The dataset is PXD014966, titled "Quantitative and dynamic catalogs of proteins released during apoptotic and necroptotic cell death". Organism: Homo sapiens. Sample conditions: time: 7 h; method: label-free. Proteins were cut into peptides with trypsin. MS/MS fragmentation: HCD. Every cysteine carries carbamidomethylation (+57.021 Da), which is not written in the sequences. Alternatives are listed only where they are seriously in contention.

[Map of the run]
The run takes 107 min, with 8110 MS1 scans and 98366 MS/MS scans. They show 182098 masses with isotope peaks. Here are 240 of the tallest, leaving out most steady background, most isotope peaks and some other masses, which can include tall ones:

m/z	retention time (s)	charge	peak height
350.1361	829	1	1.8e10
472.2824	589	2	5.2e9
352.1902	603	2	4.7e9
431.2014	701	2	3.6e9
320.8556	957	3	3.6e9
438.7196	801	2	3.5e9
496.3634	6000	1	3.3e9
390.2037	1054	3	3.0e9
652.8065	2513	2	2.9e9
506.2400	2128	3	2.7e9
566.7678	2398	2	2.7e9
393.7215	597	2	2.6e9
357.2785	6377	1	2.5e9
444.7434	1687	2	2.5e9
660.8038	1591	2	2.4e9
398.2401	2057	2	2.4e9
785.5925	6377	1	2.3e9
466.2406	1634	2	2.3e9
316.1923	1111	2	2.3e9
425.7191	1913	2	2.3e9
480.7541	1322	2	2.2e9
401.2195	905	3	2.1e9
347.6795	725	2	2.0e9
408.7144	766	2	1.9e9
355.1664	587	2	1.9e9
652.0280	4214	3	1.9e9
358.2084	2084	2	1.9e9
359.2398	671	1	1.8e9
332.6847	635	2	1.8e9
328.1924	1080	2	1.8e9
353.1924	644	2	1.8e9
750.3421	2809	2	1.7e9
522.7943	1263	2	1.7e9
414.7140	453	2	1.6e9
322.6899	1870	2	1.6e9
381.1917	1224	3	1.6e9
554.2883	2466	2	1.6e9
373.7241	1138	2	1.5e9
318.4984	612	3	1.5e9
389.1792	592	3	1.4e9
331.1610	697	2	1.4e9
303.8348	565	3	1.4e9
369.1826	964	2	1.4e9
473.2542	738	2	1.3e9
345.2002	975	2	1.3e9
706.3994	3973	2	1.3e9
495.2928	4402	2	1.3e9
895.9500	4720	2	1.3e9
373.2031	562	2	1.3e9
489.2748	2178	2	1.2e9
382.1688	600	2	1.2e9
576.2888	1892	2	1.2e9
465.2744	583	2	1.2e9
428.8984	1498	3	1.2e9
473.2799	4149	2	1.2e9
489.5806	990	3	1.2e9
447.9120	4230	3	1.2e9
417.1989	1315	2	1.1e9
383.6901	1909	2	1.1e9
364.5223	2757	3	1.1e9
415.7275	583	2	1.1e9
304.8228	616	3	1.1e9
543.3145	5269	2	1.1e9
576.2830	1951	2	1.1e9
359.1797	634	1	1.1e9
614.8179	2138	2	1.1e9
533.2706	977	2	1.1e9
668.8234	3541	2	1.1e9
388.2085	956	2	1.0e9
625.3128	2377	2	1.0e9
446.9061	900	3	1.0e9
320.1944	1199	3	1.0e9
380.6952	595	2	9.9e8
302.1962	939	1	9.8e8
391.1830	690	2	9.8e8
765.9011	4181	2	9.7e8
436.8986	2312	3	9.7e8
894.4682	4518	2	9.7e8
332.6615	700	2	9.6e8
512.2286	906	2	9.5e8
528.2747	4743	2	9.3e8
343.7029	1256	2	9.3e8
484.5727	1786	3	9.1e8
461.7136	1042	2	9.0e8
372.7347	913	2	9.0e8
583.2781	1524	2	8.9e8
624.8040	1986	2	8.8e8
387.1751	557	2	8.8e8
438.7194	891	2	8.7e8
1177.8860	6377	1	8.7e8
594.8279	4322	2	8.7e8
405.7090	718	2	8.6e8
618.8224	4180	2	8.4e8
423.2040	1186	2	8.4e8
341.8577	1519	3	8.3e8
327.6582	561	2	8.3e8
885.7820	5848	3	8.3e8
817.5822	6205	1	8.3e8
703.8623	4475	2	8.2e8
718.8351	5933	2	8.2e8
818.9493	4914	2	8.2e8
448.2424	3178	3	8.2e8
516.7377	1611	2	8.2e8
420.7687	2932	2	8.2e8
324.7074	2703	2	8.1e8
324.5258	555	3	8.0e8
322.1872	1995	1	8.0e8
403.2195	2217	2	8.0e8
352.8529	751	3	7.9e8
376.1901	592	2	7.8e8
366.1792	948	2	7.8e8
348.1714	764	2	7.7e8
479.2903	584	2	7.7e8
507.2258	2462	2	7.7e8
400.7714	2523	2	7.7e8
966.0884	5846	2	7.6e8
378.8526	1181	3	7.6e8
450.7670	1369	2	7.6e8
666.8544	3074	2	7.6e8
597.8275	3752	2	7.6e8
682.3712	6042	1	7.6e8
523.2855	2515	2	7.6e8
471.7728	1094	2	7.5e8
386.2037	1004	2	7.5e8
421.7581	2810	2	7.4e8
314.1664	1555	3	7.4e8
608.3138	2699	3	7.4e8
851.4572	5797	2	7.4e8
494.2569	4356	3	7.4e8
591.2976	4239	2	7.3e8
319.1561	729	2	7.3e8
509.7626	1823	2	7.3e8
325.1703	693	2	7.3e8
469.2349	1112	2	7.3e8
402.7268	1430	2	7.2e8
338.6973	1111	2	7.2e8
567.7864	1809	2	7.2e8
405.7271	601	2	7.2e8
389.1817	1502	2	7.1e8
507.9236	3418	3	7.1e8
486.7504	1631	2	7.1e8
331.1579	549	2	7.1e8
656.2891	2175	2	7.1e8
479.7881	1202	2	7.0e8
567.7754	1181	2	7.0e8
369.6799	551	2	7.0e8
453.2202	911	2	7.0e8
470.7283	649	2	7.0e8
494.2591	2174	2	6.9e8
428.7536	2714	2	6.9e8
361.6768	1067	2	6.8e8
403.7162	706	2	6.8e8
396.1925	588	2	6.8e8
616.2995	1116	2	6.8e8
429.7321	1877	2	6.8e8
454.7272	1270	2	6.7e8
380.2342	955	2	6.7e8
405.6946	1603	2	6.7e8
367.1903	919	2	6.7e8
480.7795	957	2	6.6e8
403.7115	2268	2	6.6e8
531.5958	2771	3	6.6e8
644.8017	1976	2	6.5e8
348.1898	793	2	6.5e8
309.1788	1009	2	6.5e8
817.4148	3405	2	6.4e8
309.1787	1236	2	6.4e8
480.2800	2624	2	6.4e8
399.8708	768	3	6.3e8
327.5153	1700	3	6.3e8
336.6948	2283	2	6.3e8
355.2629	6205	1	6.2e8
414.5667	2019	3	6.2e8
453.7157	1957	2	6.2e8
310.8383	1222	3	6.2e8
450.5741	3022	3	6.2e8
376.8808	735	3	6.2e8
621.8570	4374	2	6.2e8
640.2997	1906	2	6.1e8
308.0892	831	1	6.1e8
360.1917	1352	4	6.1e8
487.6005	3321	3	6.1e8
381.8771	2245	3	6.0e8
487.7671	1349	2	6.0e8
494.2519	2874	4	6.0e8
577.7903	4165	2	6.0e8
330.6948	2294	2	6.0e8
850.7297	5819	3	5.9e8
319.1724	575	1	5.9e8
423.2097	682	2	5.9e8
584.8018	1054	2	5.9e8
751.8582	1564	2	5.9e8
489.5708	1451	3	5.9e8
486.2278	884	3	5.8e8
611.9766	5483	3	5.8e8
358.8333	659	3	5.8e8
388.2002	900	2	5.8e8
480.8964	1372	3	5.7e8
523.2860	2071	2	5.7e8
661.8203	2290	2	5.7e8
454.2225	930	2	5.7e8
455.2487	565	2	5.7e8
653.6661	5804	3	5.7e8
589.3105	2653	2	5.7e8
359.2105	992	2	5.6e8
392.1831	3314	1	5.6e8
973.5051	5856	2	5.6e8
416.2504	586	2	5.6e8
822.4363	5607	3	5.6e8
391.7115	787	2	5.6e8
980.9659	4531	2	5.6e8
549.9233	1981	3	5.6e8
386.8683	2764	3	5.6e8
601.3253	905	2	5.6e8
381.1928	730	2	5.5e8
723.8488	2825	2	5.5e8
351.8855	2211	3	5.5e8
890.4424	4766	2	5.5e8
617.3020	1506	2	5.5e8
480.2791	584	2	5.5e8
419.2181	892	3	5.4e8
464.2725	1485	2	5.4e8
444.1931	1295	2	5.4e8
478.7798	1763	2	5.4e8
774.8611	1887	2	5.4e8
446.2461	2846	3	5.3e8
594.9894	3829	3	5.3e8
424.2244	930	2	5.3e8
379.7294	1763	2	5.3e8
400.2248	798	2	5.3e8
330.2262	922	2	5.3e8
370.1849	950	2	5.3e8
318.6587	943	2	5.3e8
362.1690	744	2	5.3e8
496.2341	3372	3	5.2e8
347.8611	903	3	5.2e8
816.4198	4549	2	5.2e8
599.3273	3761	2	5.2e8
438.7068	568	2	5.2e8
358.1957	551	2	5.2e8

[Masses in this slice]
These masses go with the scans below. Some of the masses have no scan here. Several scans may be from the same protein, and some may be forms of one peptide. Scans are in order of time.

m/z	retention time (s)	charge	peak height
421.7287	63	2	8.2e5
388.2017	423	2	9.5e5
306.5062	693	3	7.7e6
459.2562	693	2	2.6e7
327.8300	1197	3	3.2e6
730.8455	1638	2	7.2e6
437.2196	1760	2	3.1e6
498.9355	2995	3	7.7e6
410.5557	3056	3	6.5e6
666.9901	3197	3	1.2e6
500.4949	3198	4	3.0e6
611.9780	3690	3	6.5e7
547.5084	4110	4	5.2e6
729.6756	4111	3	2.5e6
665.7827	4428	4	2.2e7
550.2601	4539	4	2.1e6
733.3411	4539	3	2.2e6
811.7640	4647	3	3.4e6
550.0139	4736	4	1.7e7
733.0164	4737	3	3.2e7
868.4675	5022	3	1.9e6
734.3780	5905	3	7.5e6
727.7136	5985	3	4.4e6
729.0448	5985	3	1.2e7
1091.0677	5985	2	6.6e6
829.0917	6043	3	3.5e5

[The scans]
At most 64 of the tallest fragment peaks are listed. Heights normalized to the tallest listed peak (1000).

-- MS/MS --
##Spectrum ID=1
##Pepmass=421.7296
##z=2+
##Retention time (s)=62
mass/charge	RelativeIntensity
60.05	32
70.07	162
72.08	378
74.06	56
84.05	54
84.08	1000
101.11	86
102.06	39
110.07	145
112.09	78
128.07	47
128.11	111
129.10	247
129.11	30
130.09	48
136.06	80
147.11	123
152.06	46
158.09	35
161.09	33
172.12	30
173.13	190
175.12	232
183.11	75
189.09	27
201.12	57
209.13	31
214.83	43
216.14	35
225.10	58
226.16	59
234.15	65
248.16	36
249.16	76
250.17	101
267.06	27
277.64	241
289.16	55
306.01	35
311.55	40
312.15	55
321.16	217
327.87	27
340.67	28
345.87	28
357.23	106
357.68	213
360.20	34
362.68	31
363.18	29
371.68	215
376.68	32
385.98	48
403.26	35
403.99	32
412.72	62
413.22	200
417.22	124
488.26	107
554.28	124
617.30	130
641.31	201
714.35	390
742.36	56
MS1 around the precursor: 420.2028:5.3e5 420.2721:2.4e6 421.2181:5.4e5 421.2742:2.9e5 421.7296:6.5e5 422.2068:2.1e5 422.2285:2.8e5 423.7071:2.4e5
Putative peptide: KPEQGQR
Confidence: near certain
Other contenders: none found
From: Cleavage and polyadenylation specificity factor subunit 3 (CPSF3, Q9UKF6)
Fragment assignments: 70.07 is Imm-P | 84.05 is Imm-E-H2O | 84.08 is Imm-K-NH3 | 101.11 is a_1 | 102.06 is Imm-E | 112.09 is Imm-R-NH3 | 129.11 is Imm-R | 158.09 is y_1-NH3 | 175.12 is y_1 | 209.13 is b_2-NH3 | 226.16 is b_2 | 357.68 is y_6++ | 360.20 is y_3 | 412.72 is parent-H2O++ | 413.22 is parent-NH3++ | 488.26 is y_4 | 617.30 is y_5 | 714.35 is y_6
Apparently also in the isolation window: VTSHQNR [z=2] - 201.12 is b_2 | 289.16 is y_2 | 417.22 is y_3 | 554.28 is y_4 | 641.31 is y_5 | 742.36 is y_6

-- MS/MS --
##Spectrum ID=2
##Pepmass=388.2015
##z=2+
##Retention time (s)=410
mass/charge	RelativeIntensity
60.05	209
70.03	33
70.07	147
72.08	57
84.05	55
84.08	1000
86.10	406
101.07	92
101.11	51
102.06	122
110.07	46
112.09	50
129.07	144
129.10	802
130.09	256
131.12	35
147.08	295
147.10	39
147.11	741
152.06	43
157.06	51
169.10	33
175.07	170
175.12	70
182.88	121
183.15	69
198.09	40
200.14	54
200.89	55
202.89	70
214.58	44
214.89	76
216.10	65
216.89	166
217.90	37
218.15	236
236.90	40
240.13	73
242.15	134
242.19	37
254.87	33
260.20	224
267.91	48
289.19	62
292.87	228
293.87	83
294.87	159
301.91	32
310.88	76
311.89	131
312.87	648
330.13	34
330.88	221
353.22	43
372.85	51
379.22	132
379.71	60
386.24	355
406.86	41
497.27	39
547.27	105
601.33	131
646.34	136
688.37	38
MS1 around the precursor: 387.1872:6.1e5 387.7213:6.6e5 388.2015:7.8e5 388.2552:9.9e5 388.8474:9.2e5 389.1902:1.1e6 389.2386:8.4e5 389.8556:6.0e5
Putative peptide: SSSQPAAK
Confidence: near certain
Other contenders: none found
From: Metastasis-associated protein MTA2 (MTA2, O94776)
Fragment assignments: 60.05 is a_1 | 70.07 is Imm-P | 84.05 is Imm-Q-NH3 | 84.08 is Imm-K-NH3 | 101.07 is Imm-Q | 101.11 is Imm-K | 129.10 is y_1-H2O | 130.09 is y_1-NH3 | 147.08 is a_2 | 147.11 is y_1 | 157.06 is b_2-H2O | 175.07 is b_2 | 200.14 is y_2-H2O | 218.15 is y_2 | 240.13 is int. PAA | 289.19 is y_3 | 386.24 is y_4 | 497.27 is y_5-NH3 | 601.33 is y_6 | 688.37 is y_7

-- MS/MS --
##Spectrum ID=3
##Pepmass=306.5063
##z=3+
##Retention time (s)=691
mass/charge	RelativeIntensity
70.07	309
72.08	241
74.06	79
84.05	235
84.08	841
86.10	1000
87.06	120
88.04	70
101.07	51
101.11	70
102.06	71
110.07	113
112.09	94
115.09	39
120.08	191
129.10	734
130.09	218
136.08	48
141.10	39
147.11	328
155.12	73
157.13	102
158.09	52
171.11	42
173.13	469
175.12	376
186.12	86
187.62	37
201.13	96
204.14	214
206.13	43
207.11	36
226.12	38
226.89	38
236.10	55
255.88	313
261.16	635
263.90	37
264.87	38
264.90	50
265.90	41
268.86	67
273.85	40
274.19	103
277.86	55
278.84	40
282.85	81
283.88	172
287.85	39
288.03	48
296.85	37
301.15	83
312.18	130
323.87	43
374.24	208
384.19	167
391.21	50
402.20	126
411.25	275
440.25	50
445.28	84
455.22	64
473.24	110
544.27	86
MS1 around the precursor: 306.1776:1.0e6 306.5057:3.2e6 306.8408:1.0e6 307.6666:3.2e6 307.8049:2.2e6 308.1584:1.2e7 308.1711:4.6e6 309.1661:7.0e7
Putative peptide: KGDTAALGGK
Confidence: near certain
Other contenders: none found
From: Protein canopy homolog 3 (CNPY3, Q9BT09)
Fragment assignments: 74.06 is y_1++ | 84.08 is Imm-K-NH3 | 86.10 is Imm-L/I | 88.04 is Imm-D | 101.11 is a_1 | 129.10 is y_1-H2O | 130.09 is y_1-NH3 | 147.11 is y_1 | 186.12 is b_2 | 187.62 is y_4++ | 204.14 is y_2 | 261.16 is y_3 | 301.15 is b_3 | 374.24 is y_4 | 384.19 is b_4-H2O | 402.20 is b_4 | 445.28 is y_5 | 455.22 is b_5-H2O | 473.24 is b_5 | 544.27 is b_6

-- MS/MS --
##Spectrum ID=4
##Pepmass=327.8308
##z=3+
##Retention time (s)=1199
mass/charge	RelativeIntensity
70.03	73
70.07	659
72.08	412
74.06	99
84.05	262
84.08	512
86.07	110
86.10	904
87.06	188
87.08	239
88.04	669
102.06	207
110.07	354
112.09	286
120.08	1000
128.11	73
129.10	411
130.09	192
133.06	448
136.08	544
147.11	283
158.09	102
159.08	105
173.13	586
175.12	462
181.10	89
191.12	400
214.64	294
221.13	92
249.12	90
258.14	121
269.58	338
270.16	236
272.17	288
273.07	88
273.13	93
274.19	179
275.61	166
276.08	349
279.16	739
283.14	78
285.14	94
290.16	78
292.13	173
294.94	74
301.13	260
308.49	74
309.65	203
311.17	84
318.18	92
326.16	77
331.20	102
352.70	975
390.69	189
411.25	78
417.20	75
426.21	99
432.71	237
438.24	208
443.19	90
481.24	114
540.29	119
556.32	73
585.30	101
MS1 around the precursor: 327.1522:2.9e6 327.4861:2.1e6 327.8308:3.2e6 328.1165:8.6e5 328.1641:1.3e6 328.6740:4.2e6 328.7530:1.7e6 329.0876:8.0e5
Putative peptide: SIYHYGNK
Confidence: very likely
Other contenders: none found
From: Lariat debranching enzyme (DBR1, Q9UK59)
Fragment assignments: 74.06 is y_1++ | 84.08 is Imm-K-NH3 | 86.10 is Imm-L/I | 87.06 is Imm-N | 110.07 is Imm-H | 129.10 is y_1-H2O | 130.09 is y_1-NH3 | 136.08 is Imm-Y | 147.11 is y_1 | 173.13 is a_2 | 309.65 is y_5++ | 318.18 is y_3 | 481.24 is y_4

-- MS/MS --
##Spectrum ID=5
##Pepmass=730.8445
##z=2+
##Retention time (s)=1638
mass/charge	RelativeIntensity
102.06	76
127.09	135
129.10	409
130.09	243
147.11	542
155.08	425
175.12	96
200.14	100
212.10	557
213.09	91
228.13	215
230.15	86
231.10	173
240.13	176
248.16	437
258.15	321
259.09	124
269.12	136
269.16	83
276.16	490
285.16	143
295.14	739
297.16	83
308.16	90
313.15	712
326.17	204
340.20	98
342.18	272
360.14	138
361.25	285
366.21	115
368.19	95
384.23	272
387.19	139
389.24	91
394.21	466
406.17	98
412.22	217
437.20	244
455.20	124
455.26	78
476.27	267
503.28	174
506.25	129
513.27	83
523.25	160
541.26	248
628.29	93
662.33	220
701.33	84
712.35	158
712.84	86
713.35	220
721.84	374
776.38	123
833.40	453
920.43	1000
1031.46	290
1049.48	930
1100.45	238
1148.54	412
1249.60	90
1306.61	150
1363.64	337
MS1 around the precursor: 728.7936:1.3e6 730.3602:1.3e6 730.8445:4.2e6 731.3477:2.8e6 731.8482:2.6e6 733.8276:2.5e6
Putative peptide: PGGTVESGNGEDLTK
Confidence: near certain
Other contenders: none found
From: Lariat debranching enzyme (DBR1, Q9UK59)
Fragment assignments: 102.06 is Imm-E | 127.09 is a_2 | 129.10 is y_1-H2O | 130.09 is y_1-NH3 | 147.11 is y_1 | 155.08 is b_2 | 212.10 is b_3 | 230.15 is y_2-H2O | 240.13 is int. GTV-H2O | 248.16 is y_2 | 258.15 is int. GTV | 285.16 is a_4 | 295.14 is b_4-H2O | 313.15 is b_4 | 361.25 is y_3 | 384.23 is a_5 | 387.19 is int. GTVE | 394.21 is b_5-H2O | 412.22 is b_5 | 476.27 is y_4 | 513.27 is a_6 | 523.25 is b_6-H2O | 541.26 is b_6 | 628.29 is b_7 | 662.33 is y_6 | 721.84 is parent-H2O++ | 776.38 is y_7 | 833.40 is y_8 | 920.43 is y_9 | 1031.46 is y_10-H2O | 1049.48 is y_10 | 1100.45 is b_12 | 1148.54 is y_11 | 1249.60 is y_12 | 1306.61 is y_13 | 1363.64 is y_14

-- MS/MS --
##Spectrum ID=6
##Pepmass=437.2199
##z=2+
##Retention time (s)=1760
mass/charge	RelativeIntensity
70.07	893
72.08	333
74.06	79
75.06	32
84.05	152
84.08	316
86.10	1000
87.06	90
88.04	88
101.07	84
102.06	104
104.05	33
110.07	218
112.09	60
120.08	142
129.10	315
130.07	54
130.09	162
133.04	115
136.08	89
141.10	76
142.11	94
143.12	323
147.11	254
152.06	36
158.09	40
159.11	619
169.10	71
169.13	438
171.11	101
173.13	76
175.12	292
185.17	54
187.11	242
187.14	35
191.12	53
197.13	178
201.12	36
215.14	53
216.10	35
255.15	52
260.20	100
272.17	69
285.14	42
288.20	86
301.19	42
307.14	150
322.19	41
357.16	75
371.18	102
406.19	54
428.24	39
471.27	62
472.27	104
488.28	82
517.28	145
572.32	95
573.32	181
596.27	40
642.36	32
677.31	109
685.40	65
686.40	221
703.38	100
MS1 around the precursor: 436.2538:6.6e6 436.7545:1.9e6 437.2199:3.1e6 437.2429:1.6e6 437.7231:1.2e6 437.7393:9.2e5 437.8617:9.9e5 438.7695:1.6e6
Putative peptide: none found

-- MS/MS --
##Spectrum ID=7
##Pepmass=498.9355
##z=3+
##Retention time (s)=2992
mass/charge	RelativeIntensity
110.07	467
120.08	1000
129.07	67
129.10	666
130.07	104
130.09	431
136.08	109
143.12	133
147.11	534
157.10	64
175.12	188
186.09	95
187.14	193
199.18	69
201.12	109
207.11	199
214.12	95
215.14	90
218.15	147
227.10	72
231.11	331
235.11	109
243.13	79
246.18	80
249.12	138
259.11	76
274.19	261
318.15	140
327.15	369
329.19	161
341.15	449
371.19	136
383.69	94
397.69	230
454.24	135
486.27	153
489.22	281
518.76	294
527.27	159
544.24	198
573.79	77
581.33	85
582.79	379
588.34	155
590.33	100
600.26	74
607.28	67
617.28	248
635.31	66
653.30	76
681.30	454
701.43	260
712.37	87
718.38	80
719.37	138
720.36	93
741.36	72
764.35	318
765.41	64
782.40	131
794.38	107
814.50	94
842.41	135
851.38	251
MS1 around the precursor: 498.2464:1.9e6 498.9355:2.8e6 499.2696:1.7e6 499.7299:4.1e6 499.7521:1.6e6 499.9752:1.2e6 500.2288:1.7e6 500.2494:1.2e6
Putative peptide: EREEHLLEQLAK
Confidence: near certain
Other contenders: none found
From: Tripartite motif-containing protein 26 (TRIM26, Q12899)
Fragment assignments: 110.07 is Imm-H | 129.10 is y_1-H2O | 130.09 is y_1-NH3 | 147.11 is y_1 | 201.12 is y_2-NH3 | 218.15 is y_2 | 341.15 is b_5++ | 371.19 is int. LEQ | 397.69 is b_6++ | 454.24 is b_7++ | 518.76 is b_8++ | 544.24 is b_4 | 573.79 is b_9-H2O++ | 582.79 is b_9++ | 588.34 is y_5 | 653.30 is a_5 | 681.30 is b_5 | 794.38 is b_6 | 814.50 is y_7

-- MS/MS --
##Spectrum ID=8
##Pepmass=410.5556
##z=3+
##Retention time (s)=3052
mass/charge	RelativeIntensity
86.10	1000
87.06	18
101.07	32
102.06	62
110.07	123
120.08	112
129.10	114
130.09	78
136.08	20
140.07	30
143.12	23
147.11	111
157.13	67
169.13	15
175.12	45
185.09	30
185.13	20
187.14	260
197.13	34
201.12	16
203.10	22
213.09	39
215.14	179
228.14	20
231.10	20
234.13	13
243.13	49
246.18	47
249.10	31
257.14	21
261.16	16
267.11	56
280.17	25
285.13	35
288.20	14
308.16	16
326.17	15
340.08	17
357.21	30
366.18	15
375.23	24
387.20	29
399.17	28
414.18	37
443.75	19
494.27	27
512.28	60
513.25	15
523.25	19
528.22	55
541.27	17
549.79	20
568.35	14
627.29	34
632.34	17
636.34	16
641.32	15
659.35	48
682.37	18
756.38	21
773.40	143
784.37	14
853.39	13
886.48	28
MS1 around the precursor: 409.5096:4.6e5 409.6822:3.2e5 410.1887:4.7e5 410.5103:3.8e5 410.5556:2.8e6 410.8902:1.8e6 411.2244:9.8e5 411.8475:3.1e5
Putative peptide: IETINFHEVK
Confidence: near certain
Other contenders: none found
From: Cleavage and polyadenylation specificity factor subunit 3 (CPSF3, Q9UKF6)
Fragment assignments: 86.10 is Imm-L/I | 87.06 is Imm-N | 102.06 is Imm-E | 110.07 is Imm-H | 120.08 is Imm-F | 129.10 is y_1-H2O | 130.09 is y_1-NH3 | 147.11 is y_1 | 203.10 is int. ET-CO | 213.09 is int. ET-H2O | 215.14 is a_2 | 228.14 is int. IN | 231.10 is int. ET | 243.13 is b_2 | 246.18 is y_2 | 249.10 is int. HE-H2O | 257.14 is int. FH-CO | 267.11 is int. HE | 285.13 is int. FH | 326.17 is b_3-H2O | 357.21 is y_3-H2O | 366.18 is int. HEV | 375.23 is y_3 | 387.20 is y_6++ | 414.18 is int. FHE | 443.75 is y_7++ | 494.27 is y_8++ | 512.28 is y_4 | 528.22 is int. NFHE | 549.79 is y_9-H2O++ | 659.35 is y_5 | 756.38 is y_6-NH3 | 773.40 is y_6 | 886.48 is y_7

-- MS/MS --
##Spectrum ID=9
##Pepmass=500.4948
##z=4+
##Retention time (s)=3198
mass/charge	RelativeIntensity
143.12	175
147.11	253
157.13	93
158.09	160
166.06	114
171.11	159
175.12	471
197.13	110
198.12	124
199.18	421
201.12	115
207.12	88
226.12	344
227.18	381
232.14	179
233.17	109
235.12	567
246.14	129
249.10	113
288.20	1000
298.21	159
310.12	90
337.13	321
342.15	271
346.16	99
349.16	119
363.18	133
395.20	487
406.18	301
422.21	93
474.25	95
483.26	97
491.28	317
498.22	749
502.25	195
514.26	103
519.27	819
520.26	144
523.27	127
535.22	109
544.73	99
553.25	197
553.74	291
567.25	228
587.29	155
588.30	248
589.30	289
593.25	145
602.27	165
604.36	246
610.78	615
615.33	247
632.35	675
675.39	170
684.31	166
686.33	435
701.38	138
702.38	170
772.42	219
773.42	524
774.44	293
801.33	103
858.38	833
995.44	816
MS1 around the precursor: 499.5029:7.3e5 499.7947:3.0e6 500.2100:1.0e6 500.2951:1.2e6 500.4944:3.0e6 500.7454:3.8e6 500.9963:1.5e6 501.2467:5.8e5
Putative peptide: PHNGLLFPQHGDYQYGR
Confidence: near certain
Other contenders: none found
From: Solute carrier family 35 member E1 (SLC35E1, Q96K37)
Fragment assignments: 143.12 is int. GL-CO | 158.09 is y_1-NH3 | 171.11 is int. GL | 175.12 is y_1 | 198.12 is int. PQ-CO | 199.18 is int. LL-CO | 207.12 is a_2 | 226.12 is int. PQ | 227.18 is int. LL | 232.14 is y_2 | 235.12 is b_2 | 310.12 is int. HGD | 349.16 is b_3 | 363.18 is int. PQH | 395.20 is y_3 | 406.18 is b_4 | 422.21 is int. HNGL | 491.28 is a_5 | 498.22 is y_8++ | 502.25 is b_5-NH3 | 519.27 is b_5 | 523.27 is y_4 | 553.25 is y_9-H2O++ | 553.74 is y_9-NH3++ | 602.27 is y_10-NH3++ | 604.36 is a_6 | 610.78 is y_10++ | 615.33 is b_6-NH3 | 632.35 is b_6 | 684.31 is y_11++ | 686.33 is y_5 | 858.38 is y_7 | 995.44 is y_8

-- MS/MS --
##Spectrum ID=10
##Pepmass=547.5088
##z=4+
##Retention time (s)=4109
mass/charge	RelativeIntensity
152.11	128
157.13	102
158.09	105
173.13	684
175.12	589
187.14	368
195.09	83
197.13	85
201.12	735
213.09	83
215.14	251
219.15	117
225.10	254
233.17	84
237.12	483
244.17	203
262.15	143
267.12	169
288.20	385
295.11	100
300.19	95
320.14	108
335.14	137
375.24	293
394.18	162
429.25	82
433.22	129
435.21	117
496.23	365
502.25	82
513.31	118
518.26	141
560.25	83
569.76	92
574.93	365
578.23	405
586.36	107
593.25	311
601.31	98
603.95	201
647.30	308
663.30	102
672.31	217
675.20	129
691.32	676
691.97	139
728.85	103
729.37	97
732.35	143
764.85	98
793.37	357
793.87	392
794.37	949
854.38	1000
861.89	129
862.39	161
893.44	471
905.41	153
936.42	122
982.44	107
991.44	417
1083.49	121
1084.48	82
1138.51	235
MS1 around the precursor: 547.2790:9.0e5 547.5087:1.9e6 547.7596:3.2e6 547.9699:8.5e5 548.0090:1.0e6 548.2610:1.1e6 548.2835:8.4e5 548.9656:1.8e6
Putative peptide: LTYSHGNYLFHYICQDR
Confidence: near certain
Other contenders: none found
From: Vesicle-associated membrane protein 7 (VAMP7, P51809)
Fragment assignments: 158.09 is y_1-NH3 | 175.12 is y_1 | 187.14 is a_2 | 195.09 is int. HG | 197.13 is b_2-H2O | 215.14 is b_2 | 225.10 is int. SH | 335.14 is int. GNY | 496.23 is y_7++ | 569.76 is y_8++ | 574.93 is y_13+++ | 578.23 is y_4 | 603.95 is y_14+++ | 691.32 is y_5 | 691.97 is y_16+++ | 764.85 is y_11++ | 793.37 is y_12++ | 793.87 is y_12++ M+1 | 854.38 is y_6 | 861.89 is y_13++ | 862.39 is y_13++ M+1 | 905.41 is y_14++ | 936.42 is b_8 | 991.44 is y_7 | 1138.51 is y_8
Apparently also in the isolation window: SLVFEDDLR [z=2] - 201.12 is b_2 | 288.20 is y_2 | 300.19 is b_3 | 518.26 is y_4 | 647.30 is y_5 | 794.37 is y_6 | 893.44 is y_7

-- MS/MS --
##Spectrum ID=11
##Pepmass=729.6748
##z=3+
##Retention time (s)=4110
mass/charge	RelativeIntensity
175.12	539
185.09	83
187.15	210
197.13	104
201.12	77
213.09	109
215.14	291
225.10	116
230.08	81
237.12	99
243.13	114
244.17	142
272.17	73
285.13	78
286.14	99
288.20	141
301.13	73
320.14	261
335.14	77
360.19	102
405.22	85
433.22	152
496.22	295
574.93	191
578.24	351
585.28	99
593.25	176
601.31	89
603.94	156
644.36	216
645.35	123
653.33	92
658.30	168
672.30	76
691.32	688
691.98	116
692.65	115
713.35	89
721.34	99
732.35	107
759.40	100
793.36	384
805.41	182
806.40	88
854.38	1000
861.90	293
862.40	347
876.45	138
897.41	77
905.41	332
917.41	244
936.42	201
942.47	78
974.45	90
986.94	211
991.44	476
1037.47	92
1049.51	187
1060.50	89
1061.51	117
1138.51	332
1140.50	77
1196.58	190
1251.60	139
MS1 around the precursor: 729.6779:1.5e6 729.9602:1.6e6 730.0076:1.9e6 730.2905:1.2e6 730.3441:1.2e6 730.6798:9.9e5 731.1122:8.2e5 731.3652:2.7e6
The same neutral mass as scan 10, in a different charge state and at about the same time. The peaks in common include scan 10's y_7, y_7++, y_8, y_12++, y_13++, y_14++, y_14+++ and y_16+++.
Putative peptide: LTYSHGNYLFHYICQDR
Confidence: near certain
Other contenders: none found
From: Vesicle-associated membrane protein 7 (VAMP7, P51809)
Fragment assignments: 175.12 is y_1 | 187.15 is a_2 | 197.13 is b_2-H2O | 215.14 is b_2 | 225.10 is int. SH | 285.13 is int. FH | 301.13 is int. HY | 335.14 is int. GNY | 360.19 is b_3-H2O | 496.22 is y_7++ | 578.24 is y_4 | 603.94 is y_14+++ | 658.30 is y_15+++ | 691.32 is y_5 | 691.98 is y_16+++ | 793.36 is y_12++ | 854.38 is y_6 | 861.90 is y_13++ | 862.40 is y_13++ M+1 | 905.41 is y_14++ | 936.42 is b_8 | 986.94 is y_15++ | 991.44 is y_7 | 1037.47 is y_16++ | 1049.51 is b_9 | 1138.51 is y_8 | 1196.58 is b_10 | 1251.60 is y_9

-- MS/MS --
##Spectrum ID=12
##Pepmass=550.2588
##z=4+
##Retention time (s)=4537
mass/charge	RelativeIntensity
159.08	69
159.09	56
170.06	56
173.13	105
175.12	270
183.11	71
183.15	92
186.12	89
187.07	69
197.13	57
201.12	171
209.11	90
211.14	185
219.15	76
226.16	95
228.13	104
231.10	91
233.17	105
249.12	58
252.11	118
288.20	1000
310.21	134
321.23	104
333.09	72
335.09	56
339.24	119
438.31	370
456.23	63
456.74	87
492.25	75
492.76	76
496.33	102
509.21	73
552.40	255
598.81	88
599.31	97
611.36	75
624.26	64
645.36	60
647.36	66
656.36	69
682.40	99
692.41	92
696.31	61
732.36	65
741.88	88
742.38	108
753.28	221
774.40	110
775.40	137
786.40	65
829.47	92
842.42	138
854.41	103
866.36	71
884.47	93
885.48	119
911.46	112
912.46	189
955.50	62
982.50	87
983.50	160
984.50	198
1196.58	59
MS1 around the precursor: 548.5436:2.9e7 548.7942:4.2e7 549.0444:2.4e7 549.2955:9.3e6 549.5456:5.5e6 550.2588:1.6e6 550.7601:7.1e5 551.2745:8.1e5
Putative peptide: NHQEEDLTEFLCAN[Deamidated]HVLK
Confidence: very likely
Other contenders: none found
From: Protein canopy homolog 3 (CNPY3, Q9BT09)
Fragment assignments: 228.13 is y_6+++ | 252.11 is b_2 | 496.33 is y_4 | 509.21 is b_4 | 611.36 is y_5 | 682.40 is y_6 | 753.28 is b_6 | 842.42 is y_7 | 866.36 is b_7 | 955.50 is y_8

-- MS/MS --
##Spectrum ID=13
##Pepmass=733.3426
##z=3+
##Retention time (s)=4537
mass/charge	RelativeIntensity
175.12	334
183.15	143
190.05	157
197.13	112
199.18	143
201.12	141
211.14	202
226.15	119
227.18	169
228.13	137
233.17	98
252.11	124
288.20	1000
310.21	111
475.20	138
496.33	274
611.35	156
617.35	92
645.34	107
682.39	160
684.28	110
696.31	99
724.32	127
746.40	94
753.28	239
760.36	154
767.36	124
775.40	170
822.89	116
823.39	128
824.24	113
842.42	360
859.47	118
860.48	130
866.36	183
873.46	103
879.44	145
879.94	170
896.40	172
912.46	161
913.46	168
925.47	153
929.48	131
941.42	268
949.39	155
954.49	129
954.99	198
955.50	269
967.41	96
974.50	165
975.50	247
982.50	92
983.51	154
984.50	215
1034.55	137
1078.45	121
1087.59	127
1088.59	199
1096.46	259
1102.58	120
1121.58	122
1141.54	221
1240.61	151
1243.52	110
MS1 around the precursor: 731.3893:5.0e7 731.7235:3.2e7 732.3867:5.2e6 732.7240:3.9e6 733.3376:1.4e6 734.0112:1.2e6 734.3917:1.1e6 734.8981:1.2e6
Putative peptide: NHQEEDLTEFLCAN[Deamidated]HVLK
Confidence: toss-up
Other contenders: none found
From: Protein canopy homolog 3 (CNPY3, Q9BT09), if the peptide is right
Fragment assignments: 252.11 is b_2 | 475.20 is b_8-H2O++ | 496.33 is y_4 | 611.35 is y_5 | 682.39 is y_6 | 753.28 is b_6 | 842.42 is y_7 | 866.36 is b_7 | 949.39 is b_8-H2O | 955.50 is y_8 | 967.41 is b_8 | 1078.45 is b_9-H2O | 1096.46 is b_9 | 1102.58 is y_9 | 1243.52 is b_10

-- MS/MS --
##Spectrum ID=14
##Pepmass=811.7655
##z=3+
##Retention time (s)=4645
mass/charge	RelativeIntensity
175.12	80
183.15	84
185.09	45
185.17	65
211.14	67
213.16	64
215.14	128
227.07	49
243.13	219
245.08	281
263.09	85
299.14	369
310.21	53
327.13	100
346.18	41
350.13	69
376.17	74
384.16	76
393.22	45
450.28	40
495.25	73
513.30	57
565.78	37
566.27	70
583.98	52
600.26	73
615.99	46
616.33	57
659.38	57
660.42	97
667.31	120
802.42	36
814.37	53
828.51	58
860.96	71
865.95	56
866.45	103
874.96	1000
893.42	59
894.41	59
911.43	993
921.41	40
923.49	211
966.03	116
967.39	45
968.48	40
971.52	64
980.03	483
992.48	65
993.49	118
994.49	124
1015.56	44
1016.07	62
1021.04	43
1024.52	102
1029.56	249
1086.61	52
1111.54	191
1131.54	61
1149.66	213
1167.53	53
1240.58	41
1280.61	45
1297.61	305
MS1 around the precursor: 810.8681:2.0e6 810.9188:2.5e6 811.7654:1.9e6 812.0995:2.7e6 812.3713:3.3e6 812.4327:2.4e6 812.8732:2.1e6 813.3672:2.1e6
Putative peptide: RPPVPLPAPSHPASTNEPIVLED
Confidence: very likely
Other contenders: none found
From: Metastasis-associated protein MTA2 (MTA2, O94776)
Fragment assignments: 183.15 is int. PL-CO | 185.09 is int. PS | 185.17 is int. IV-CO | 211.14 is int. PL | 213.16 is int. IV | 215.14 is int. LE-CO | 243.13 is int. LE | 245.08 is y_2-H2O | 263.09 is y_2 | 310.21 is int. VPL | 376.17 is y_3 | 450.28 is b_4 | 659.38 is b_13++ | 660.42 is b_6 | 828.51 is b_8 | 865.95 is b_17-H2O++ | 866.45 is b_17-NH3++ | 874.96 is b_17++ | 923.49 is b_18++ | 971.52 is b_19-NH3++ | 980.03 is b_19++ | 1021.04 is b_20-NH3++ | 1029.56 is b_20++ | 1149.66 is b_11

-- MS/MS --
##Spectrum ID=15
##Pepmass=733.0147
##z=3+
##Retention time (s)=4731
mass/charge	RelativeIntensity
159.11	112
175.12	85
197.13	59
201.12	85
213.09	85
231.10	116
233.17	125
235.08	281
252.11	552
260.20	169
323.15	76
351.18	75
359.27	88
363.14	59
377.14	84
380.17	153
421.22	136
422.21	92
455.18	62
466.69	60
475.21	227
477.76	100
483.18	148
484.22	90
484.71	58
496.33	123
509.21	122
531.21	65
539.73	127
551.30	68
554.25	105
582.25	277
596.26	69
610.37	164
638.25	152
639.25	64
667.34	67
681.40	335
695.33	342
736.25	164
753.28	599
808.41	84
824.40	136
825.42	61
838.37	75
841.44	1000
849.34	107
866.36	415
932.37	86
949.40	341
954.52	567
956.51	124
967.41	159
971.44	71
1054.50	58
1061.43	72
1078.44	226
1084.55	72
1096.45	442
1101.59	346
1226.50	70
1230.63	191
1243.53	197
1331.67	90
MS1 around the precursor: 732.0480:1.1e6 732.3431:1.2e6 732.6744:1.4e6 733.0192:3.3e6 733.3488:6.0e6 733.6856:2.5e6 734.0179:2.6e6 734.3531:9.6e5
Relative to scan 12, the neutral mass is about 0.98 Da lighter. Recurring here: that scan's b_2, b_4, b_6, b_7 and y_4. Moved by the same mass: that scan's y_5 to 610.37, y_6 to 681.40, y_7 to 841.44, y_8 to 954.52.
Putative peptide: NHQEEDLTEFLCANHVLK
Confidence: near certain
Other contenders: none found
From: Protein canopy homolog 3 (CNPY3, Q9BT09)
Fragment assignments: 213.09 is int. TE-H2O | 231.10 is int. TE | 235.08 is b_2-NH3 | 252.11 is b_2 | 260.20 is y_2 | 323.15 is int. ANH | 351.18 is int. NHV | 359.27 is y_3 | 363.14 is b_3-NH3 | 377.14 is b_6++ | 380.17 is b_3 | 421.22 is y_7++ | 422.21 is int. ANHV | 475.21 is b_8-H2O++ | 477.76 is y_8++ | 483.18 is int. CANH | 496.33 is y_4 | 509.21 is b_4 | 539.73 is b_9-H2O++ | 551.30 is y_9++ | 610.37 is y_5 | 638.25 is b_5 | 681.40 is y_6 | 736.25 is b_6-NH3 | 753.28 is b_6 | 824.40 is y_7-NH3 | 838.37 is a_7 | 841.44 is y_7 | 849.34 is b_7-NH3 | 866.36 is b_7 | 949.40 is b_8-H2O | 954.52 is y_8 | 967.41 is b_8 | 1078.44 is b_9-H2O | 1084.55 is y_9-NH3 | 1096.45 is b_9 | 1101.59 is y_9 | 1226.50 is b_10-NH3 | 1230.63 is y_10 | 1243.53 is b_10 | 1331.67 is y_11

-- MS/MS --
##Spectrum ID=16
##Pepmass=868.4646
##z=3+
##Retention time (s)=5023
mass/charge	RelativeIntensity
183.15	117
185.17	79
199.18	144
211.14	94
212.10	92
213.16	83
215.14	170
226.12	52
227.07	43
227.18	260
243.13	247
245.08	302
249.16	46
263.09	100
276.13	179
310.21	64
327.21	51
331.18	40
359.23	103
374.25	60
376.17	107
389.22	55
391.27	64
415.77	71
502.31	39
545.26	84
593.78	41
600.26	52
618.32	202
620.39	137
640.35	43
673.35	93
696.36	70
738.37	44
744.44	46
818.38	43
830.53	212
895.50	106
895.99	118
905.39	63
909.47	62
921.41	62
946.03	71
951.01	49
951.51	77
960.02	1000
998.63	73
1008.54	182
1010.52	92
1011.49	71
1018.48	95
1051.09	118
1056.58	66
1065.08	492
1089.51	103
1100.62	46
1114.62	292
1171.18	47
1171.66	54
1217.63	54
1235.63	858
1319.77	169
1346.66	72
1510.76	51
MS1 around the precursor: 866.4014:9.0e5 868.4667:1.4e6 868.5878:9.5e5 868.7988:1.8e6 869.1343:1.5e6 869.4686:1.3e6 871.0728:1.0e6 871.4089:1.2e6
Against scan 14, this peptide measures about 170.10 Da heavier. Shared peaks include that scan's y_2 and y_3. Shifted by that mass, divided by the ion's charge: scan 14's b_4 to 620.39 (b_6 here), b_6 to 830.53 (b_8 here), b_8 to 998.63 (b_10 here), b_11 to 1319.77 (b_13 here), b_13++ to 744.44 (b_15++ here).
Putative peptide: AVRPPVPLPAPSHPASTNEPIVLED
Confidence: near certain
Other contenders: none found
From: Metastasis-associated protein MTA2 (MTA2, O94776)
Fragment assignments: 183.15 is int. PL-CO | 185.17 is int. IV-CO | 211.14 is int. PL | 213.16 is int. IV | 215.14 is int. LE-CO | 243.13 is int. LE | 245.08 is y_2-H2O | 263.09 is y_2 | 310.21 is int. VPL | 327.21 is b_3 | 359.23 is b_7++ | 376.17 is y_3 | 415.77 is b_8++ | 600.26 is int. PASTNE | 620.39 is b_6 | 744.44 is b_15++ | 830.53 is b_8 | 895.50 is b_18++ | 951.01 is b_19-H2O++ | 951.51 is b_19-NH3++ | 960.02 is b_19++ | 998.63 is b_10 | 1008.54 is b_20++ | 1011.49 is y_9-H2O | 1056.58 is b_21-NH3++ | 1065.08 is b_21++ | 1114.62 is b_22++ | 1319.77 is b_13

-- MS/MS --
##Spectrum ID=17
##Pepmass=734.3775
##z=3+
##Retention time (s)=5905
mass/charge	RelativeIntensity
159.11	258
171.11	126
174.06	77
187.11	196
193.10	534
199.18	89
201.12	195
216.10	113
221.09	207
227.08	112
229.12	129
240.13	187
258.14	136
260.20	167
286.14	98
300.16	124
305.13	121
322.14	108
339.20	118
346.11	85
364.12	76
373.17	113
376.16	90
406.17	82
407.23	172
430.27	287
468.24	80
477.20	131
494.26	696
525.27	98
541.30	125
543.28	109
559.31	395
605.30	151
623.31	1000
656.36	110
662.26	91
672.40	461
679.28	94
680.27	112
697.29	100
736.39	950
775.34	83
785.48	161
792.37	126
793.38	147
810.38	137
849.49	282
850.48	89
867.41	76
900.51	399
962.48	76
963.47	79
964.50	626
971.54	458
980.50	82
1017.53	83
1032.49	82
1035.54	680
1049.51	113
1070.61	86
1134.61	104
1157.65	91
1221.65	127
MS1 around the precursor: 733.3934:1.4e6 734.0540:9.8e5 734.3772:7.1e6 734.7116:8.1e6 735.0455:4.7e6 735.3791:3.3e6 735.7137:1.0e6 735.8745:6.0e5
Putative peptide: GYTNW[Trp->Kynurenin]AIGLSVADLIESM[Oxidation]LK
Confidence: very likely
Other contenders: none found
From: L-lactate dehydrogenase B chain (LDHB, P07195)
Fragment assignments: 159.11 is int. SV-CO | 171.11 is int. IG | 187.11 is int. SV | 193.10 is a_2 | 201.12 is int. LS | 216.10 is int. TN | 221.09 is b_2 | 229.12 is int. DL | 240.13 is int. GLS-H2O | 258.14 is int. GLS | 260.20 is y_2 | 286.14 is int. VAD | 300.16 is int. ADL | 305.13 is int. NW[Trp->Kynurenin] | 322.14 is b_3 | 346.11 is int. ESM[Oxidation]-H2O | 364.12 is int. ESM[Oxidation] | 373.17 is int. SVAD | 376.16 is int. NW[Trp->Kynurenin]A | 406.17 is int. TNW[Trp->Kynurenin] | 407.23 is y_3 | 430.27 is y_4-CH4SO | 477.20 is int. IESM[Oxidation] | 494.26 is y_4 | 559.31 is y_5-CH4SO | 605.30 is y_5-H2O | 623.31 is y_5 | 672.40 is y_6-CH4SO | 679.28 is b_6-H2O | 680.27 is b_6-NH3 | 697.29 is b_6 | 736.39 is y_6 | 785.48 is y_7-CH4SO | 792.37 is b_7-H2O | 810.38 is b_7 | 900.51 is y_8-CH4SO | 962.48 is b_9-H2O | 964.50 is y_8 | 971.54 is y_9-CH4SO | 1017.53 is y_9-H2O | 1035.54 is y_9 | 1049.51 is b_10-H2O | 1070.61 is y_10-CH4SO | 1134.61 is y_10 | 1157.65 is y_11-CH4SO | 1221.65 is y_11

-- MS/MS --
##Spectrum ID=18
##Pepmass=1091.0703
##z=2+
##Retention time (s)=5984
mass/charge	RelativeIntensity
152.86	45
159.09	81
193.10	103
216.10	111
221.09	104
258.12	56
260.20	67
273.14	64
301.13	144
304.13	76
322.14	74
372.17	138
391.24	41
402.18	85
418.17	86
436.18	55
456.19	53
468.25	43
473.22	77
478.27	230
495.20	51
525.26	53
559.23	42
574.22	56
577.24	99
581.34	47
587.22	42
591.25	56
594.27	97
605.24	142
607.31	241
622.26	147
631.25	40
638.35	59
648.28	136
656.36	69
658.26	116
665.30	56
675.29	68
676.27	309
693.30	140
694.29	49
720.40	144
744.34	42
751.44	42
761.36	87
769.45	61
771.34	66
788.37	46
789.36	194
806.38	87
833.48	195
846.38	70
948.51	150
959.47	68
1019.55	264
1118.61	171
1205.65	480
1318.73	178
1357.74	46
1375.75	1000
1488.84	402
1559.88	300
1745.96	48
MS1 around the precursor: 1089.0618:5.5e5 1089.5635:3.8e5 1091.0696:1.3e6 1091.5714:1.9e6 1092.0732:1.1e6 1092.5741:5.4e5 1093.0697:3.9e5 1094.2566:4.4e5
Compared with scan 17, this peptide measures about 19.98 Da lighter. Recurring here: scan 17's b_2, b_3 and y_2.
Putative peptide: GYTNWAIGLSVADLIESMLK
Confidence: near certain
Other contenders: none found
From: L-lactate dehydrogenase B chain (LDHB, P07195)
Fragment assignments: 159.09 is Imm-W | 193.10 is a_2 | 216.10 is int. TN | 221.09 is b_2 | 258.12 is int. WA | 260.20 is y_2 | 273.14 is int. NW-CO | 301.13 is int. NW | 304.13 is b_3-H2O | 322.14 is b_3 | 372.17 is int. NWA | 391.24 is y_3 | 402.18 is int. TNW | 418.17 is b_4-H2O | 436.18 is b_4 | 473.22 is int. TNWA | 478.27 is y_4 | 594.27 is a_5 | 605.24 is b_5-NH3 | 607.31 is y_5 | 622.26 is b_5 | 665.30 is a_6 | 675.29 is b_6-H2O | 676.27 is b_6-NH3 | 693.30 is b_6 | 720.40 is y_6 | 788.37 is b_7-H2O | 789.36 is b_7-NH3 | 806.38 is b_7 | 833.48 is y_7 | 846.38 is b_8-NH3 | 948.51 is y_8 | 959.47 is b_9-NH3 | 1019.55 is y_9 | 1118.61 is y_10 | 1205.65 is y_11 | 1318.73 is y_12 | 1357.74 is y_13-H2O | 1375.75 is y_13 | 1488.84 is y_14 | 1559.88 is y_15 | 1745.96 is y_16

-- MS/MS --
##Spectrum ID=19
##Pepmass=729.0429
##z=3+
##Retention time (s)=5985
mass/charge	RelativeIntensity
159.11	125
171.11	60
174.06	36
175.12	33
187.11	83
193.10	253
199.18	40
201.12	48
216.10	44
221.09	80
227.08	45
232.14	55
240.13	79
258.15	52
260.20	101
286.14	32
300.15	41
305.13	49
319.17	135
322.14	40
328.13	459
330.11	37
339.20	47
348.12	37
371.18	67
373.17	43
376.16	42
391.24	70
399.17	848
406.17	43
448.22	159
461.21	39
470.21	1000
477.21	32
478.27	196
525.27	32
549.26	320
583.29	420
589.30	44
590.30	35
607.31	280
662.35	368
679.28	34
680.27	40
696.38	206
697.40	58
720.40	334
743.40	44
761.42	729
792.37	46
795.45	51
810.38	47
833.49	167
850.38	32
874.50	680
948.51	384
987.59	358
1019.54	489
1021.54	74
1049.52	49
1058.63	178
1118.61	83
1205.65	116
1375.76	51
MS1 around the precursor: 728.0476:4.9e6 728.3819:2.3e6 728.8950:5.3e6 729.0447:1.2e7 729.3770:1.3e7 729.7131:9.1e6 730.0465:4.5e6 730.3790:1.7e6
Compared with scan 18, this peptide measures about 3.98 Da heavier. The peaks in common include that scan's y_5, y_6, y_7, y_8, y_9, y_10, y_11 and y_13. Shifted by that mass: that scan's b_7 to 810.38.
Putative peptide: GYTNW[Trp->Kynurenin]AIGLSVADLIESMLK
Confidence: very likely
Other contenders: none found
From: L-lactate dehydrogenase B chain (LDHB, P07195)
Fragment assignments: 193.10 is a_2 | 221.09 is b_2 | 240.13 is int. GLS-H2O | 258.15 is int. GLS | 260.20 is y_2 | 286.14 is int. VAD | 300.15 is int. ADL | 322.14 is b_3 | 330.11 is int. ESM-H2O | 348.12 is int. ESM | 373.17 is int. SVAD | 376.16 is int. NW[Trp->Kynurenin]A | 391.24 is y_3 | 406.17 is int. TNW[Trp->Kynurenin] | 461.21 is int. IESM | 477.21 is int. TNW[Trp->Kynurenin]A | 478.27 is y_4 | 589.30 is y_5-H2O | 607.31 is y_5 | 679.28 is b_6-H2O | 680.27 is b_6-NH3 | 720.40 is y_6 | 792.37 is b_7-H2O | 810.38 is b_7 | 833.49 is y_7 | 850.38 is b_8-NH3 | 948.51 is y_8 | 1019.54 is y_9 | 1118.61 is y_10 | 1205.65 is y_11 | 1375.76 is y_13

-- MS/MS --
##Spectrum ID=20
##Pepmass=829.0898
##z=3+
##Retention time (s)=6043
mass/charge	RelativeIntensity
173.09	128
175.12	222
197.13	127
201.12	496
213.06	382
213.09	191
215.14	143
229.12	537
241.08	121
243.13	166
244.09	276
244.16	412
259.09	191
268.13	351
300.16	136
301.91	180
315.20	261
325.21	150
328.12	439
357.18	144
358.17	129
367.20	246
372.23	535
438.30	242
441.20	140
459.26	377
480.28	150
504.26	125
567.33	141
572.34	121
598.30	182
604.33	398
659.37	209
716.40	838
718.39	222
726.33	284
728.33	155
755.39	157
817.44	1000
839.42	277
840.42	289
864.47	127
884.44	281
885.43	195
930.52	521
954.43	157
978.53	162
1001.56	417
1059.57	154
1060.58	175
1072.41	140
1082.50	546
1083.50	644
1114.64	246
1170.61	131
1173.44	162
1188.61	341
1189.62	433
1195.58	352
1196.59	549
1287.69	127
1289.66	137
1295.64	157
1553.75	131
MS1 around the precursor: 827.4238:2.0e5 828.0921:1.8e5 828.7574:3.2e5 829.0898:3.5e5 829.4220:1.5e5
Putative peptide: DPDIGDLLDQLVEEITGSLSGPAK with an M+3 precursor
Confidence: near certain
Other contenders: none found
From: Phosphatidylinositol 4-kinase alpha (PI4KA, P42356)
Fragment assignments: 197.13 is int. IT-H2O | 201.12 is y_2-NH3 | 213.09 is b_2 | 215.14 is int. IT | 229.12 is int. DI | 241.08 is int. EE-H2O | 243.13 is int. EI | 244.09 is int. DQ | 259.09 is int. EE | 315.20 is y_3 | 328.12 is b_3 | 357.18 is int. LDQ | 372.23 is y_4 | 441.20 is b_4 | 459.26 is y_5 | 572.34 is y_6 | 659.37 is y_7 | 716.40 is y_8 | 726.33 is b_7 | 817.44 is y_9 | 839.42 is b_8 | 840.42 is b_8 M+1 | 930.52 is y_10 | 954.43 is b_9 | 1059.57 is y_11 | 1060.58 is y_11 M+1 | 1082.50 is b_10 | 1083.50 is b_10 M+1 | 1170.61 is y_12-H2O | 1188.61 is y_12 | 1189.62 is y_12 M+1 | 1195.58 is b_11 | 1196.59 is b_11 M+1 | 1287.69 is y_13

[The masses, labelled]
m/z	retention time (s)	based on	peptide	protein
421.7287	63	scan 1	KPEQGQR	CPSF3
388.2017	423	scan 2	SSSQPAAK	MTA2
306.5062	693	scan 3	KGDTAALGGK	CNPY3
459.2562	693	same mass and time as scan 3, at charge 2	KGDTAALGGK	CNPY3
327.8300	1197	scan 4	SIYHYGNK	DBR1
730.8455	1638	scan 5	PGGTVESGNGEDLTK	DBR1
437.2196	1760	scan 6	not assigned	-
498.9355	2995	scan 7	EREEHLLEQLAK	TRIM26
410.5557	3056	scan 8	IETINFHEVK	CPSF3
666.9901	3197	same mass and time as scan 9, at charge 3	PHNGLLFPQHGDYQYGR	SLC35E1
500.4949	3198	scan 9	PHNGLLFPQHGDYQYGR	SLC35E1
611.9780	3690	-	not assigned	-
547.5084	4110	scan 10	LTYSHGNYLFHYICQDR	VAMP7
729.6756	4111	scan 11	LTYSHGNYLFHYICQDR	VAMP7
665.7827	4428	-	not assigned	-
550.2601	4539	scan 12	NHQEEDLTEFLCAN[Deamidated]HVLK	CNPY3
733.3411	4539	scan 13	NHQEEDLTEFLCAN[Deamidated]HVLK (only a guess)	CNPY3, if the peptide is right
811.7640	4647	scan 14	RPPVPLPAPSHPASTNEPIVLED	MTA2
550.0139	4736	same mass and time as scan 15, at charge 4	NHQEEDLTEFLCANHVLK	CNPY3
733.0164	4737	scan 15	NHQEEDLTEFLCANHVLK	CNPY3
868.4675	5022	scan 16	AVRPPVPLPAPSHPASTNEPIVLED	MTA2
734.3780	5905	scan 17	GYTNW[Trp->Kynurenin]AIGLSVADLIESM[Oxidation]LK	LDHB
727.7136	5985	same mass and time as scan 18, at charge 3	GYTNWAIGLSVADLIESMLK	LDHB
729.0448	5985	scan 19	GYTNW[Trp->Kynurenin]AIGLSVADLIESMLK	LDHB
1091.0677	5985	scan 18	GYTNWAIGLSVADLIESMLK	LDHB
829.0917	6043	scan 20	DPDIGDLLDQLVEEITGSLSGPAK with an M+3 precursor	PI4KA

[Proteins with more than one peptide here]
- Scans 1 and 8: 2 peptides of Cleavage and polyadenylation specificity factor subunit 3 (CPSF3, Q9UKF6). These scans cover residues 135-144 and 474-480 of its 684 residues.
- Scans 2, 14 and 16: 3 peptides of Metastasis-associated protein MTA2 (MTA2, O94776). These scans cover residues 585-592 and 644-668 of its 668 residues.
- Scans 3, 12 and 15: 2 peptides of Protein canopy homolog 3 (CNPY3, Q9BT09). These scans cover residues 183-200 and 215-224 of its 278 residues. Scan 13 may belong here too.
- Scans 4 and 5: 2 peptides of Lariat debranching enzyme (DBR1, Q9UK59). These scans cover residues 179-186 and 493-507 of its 544 residues.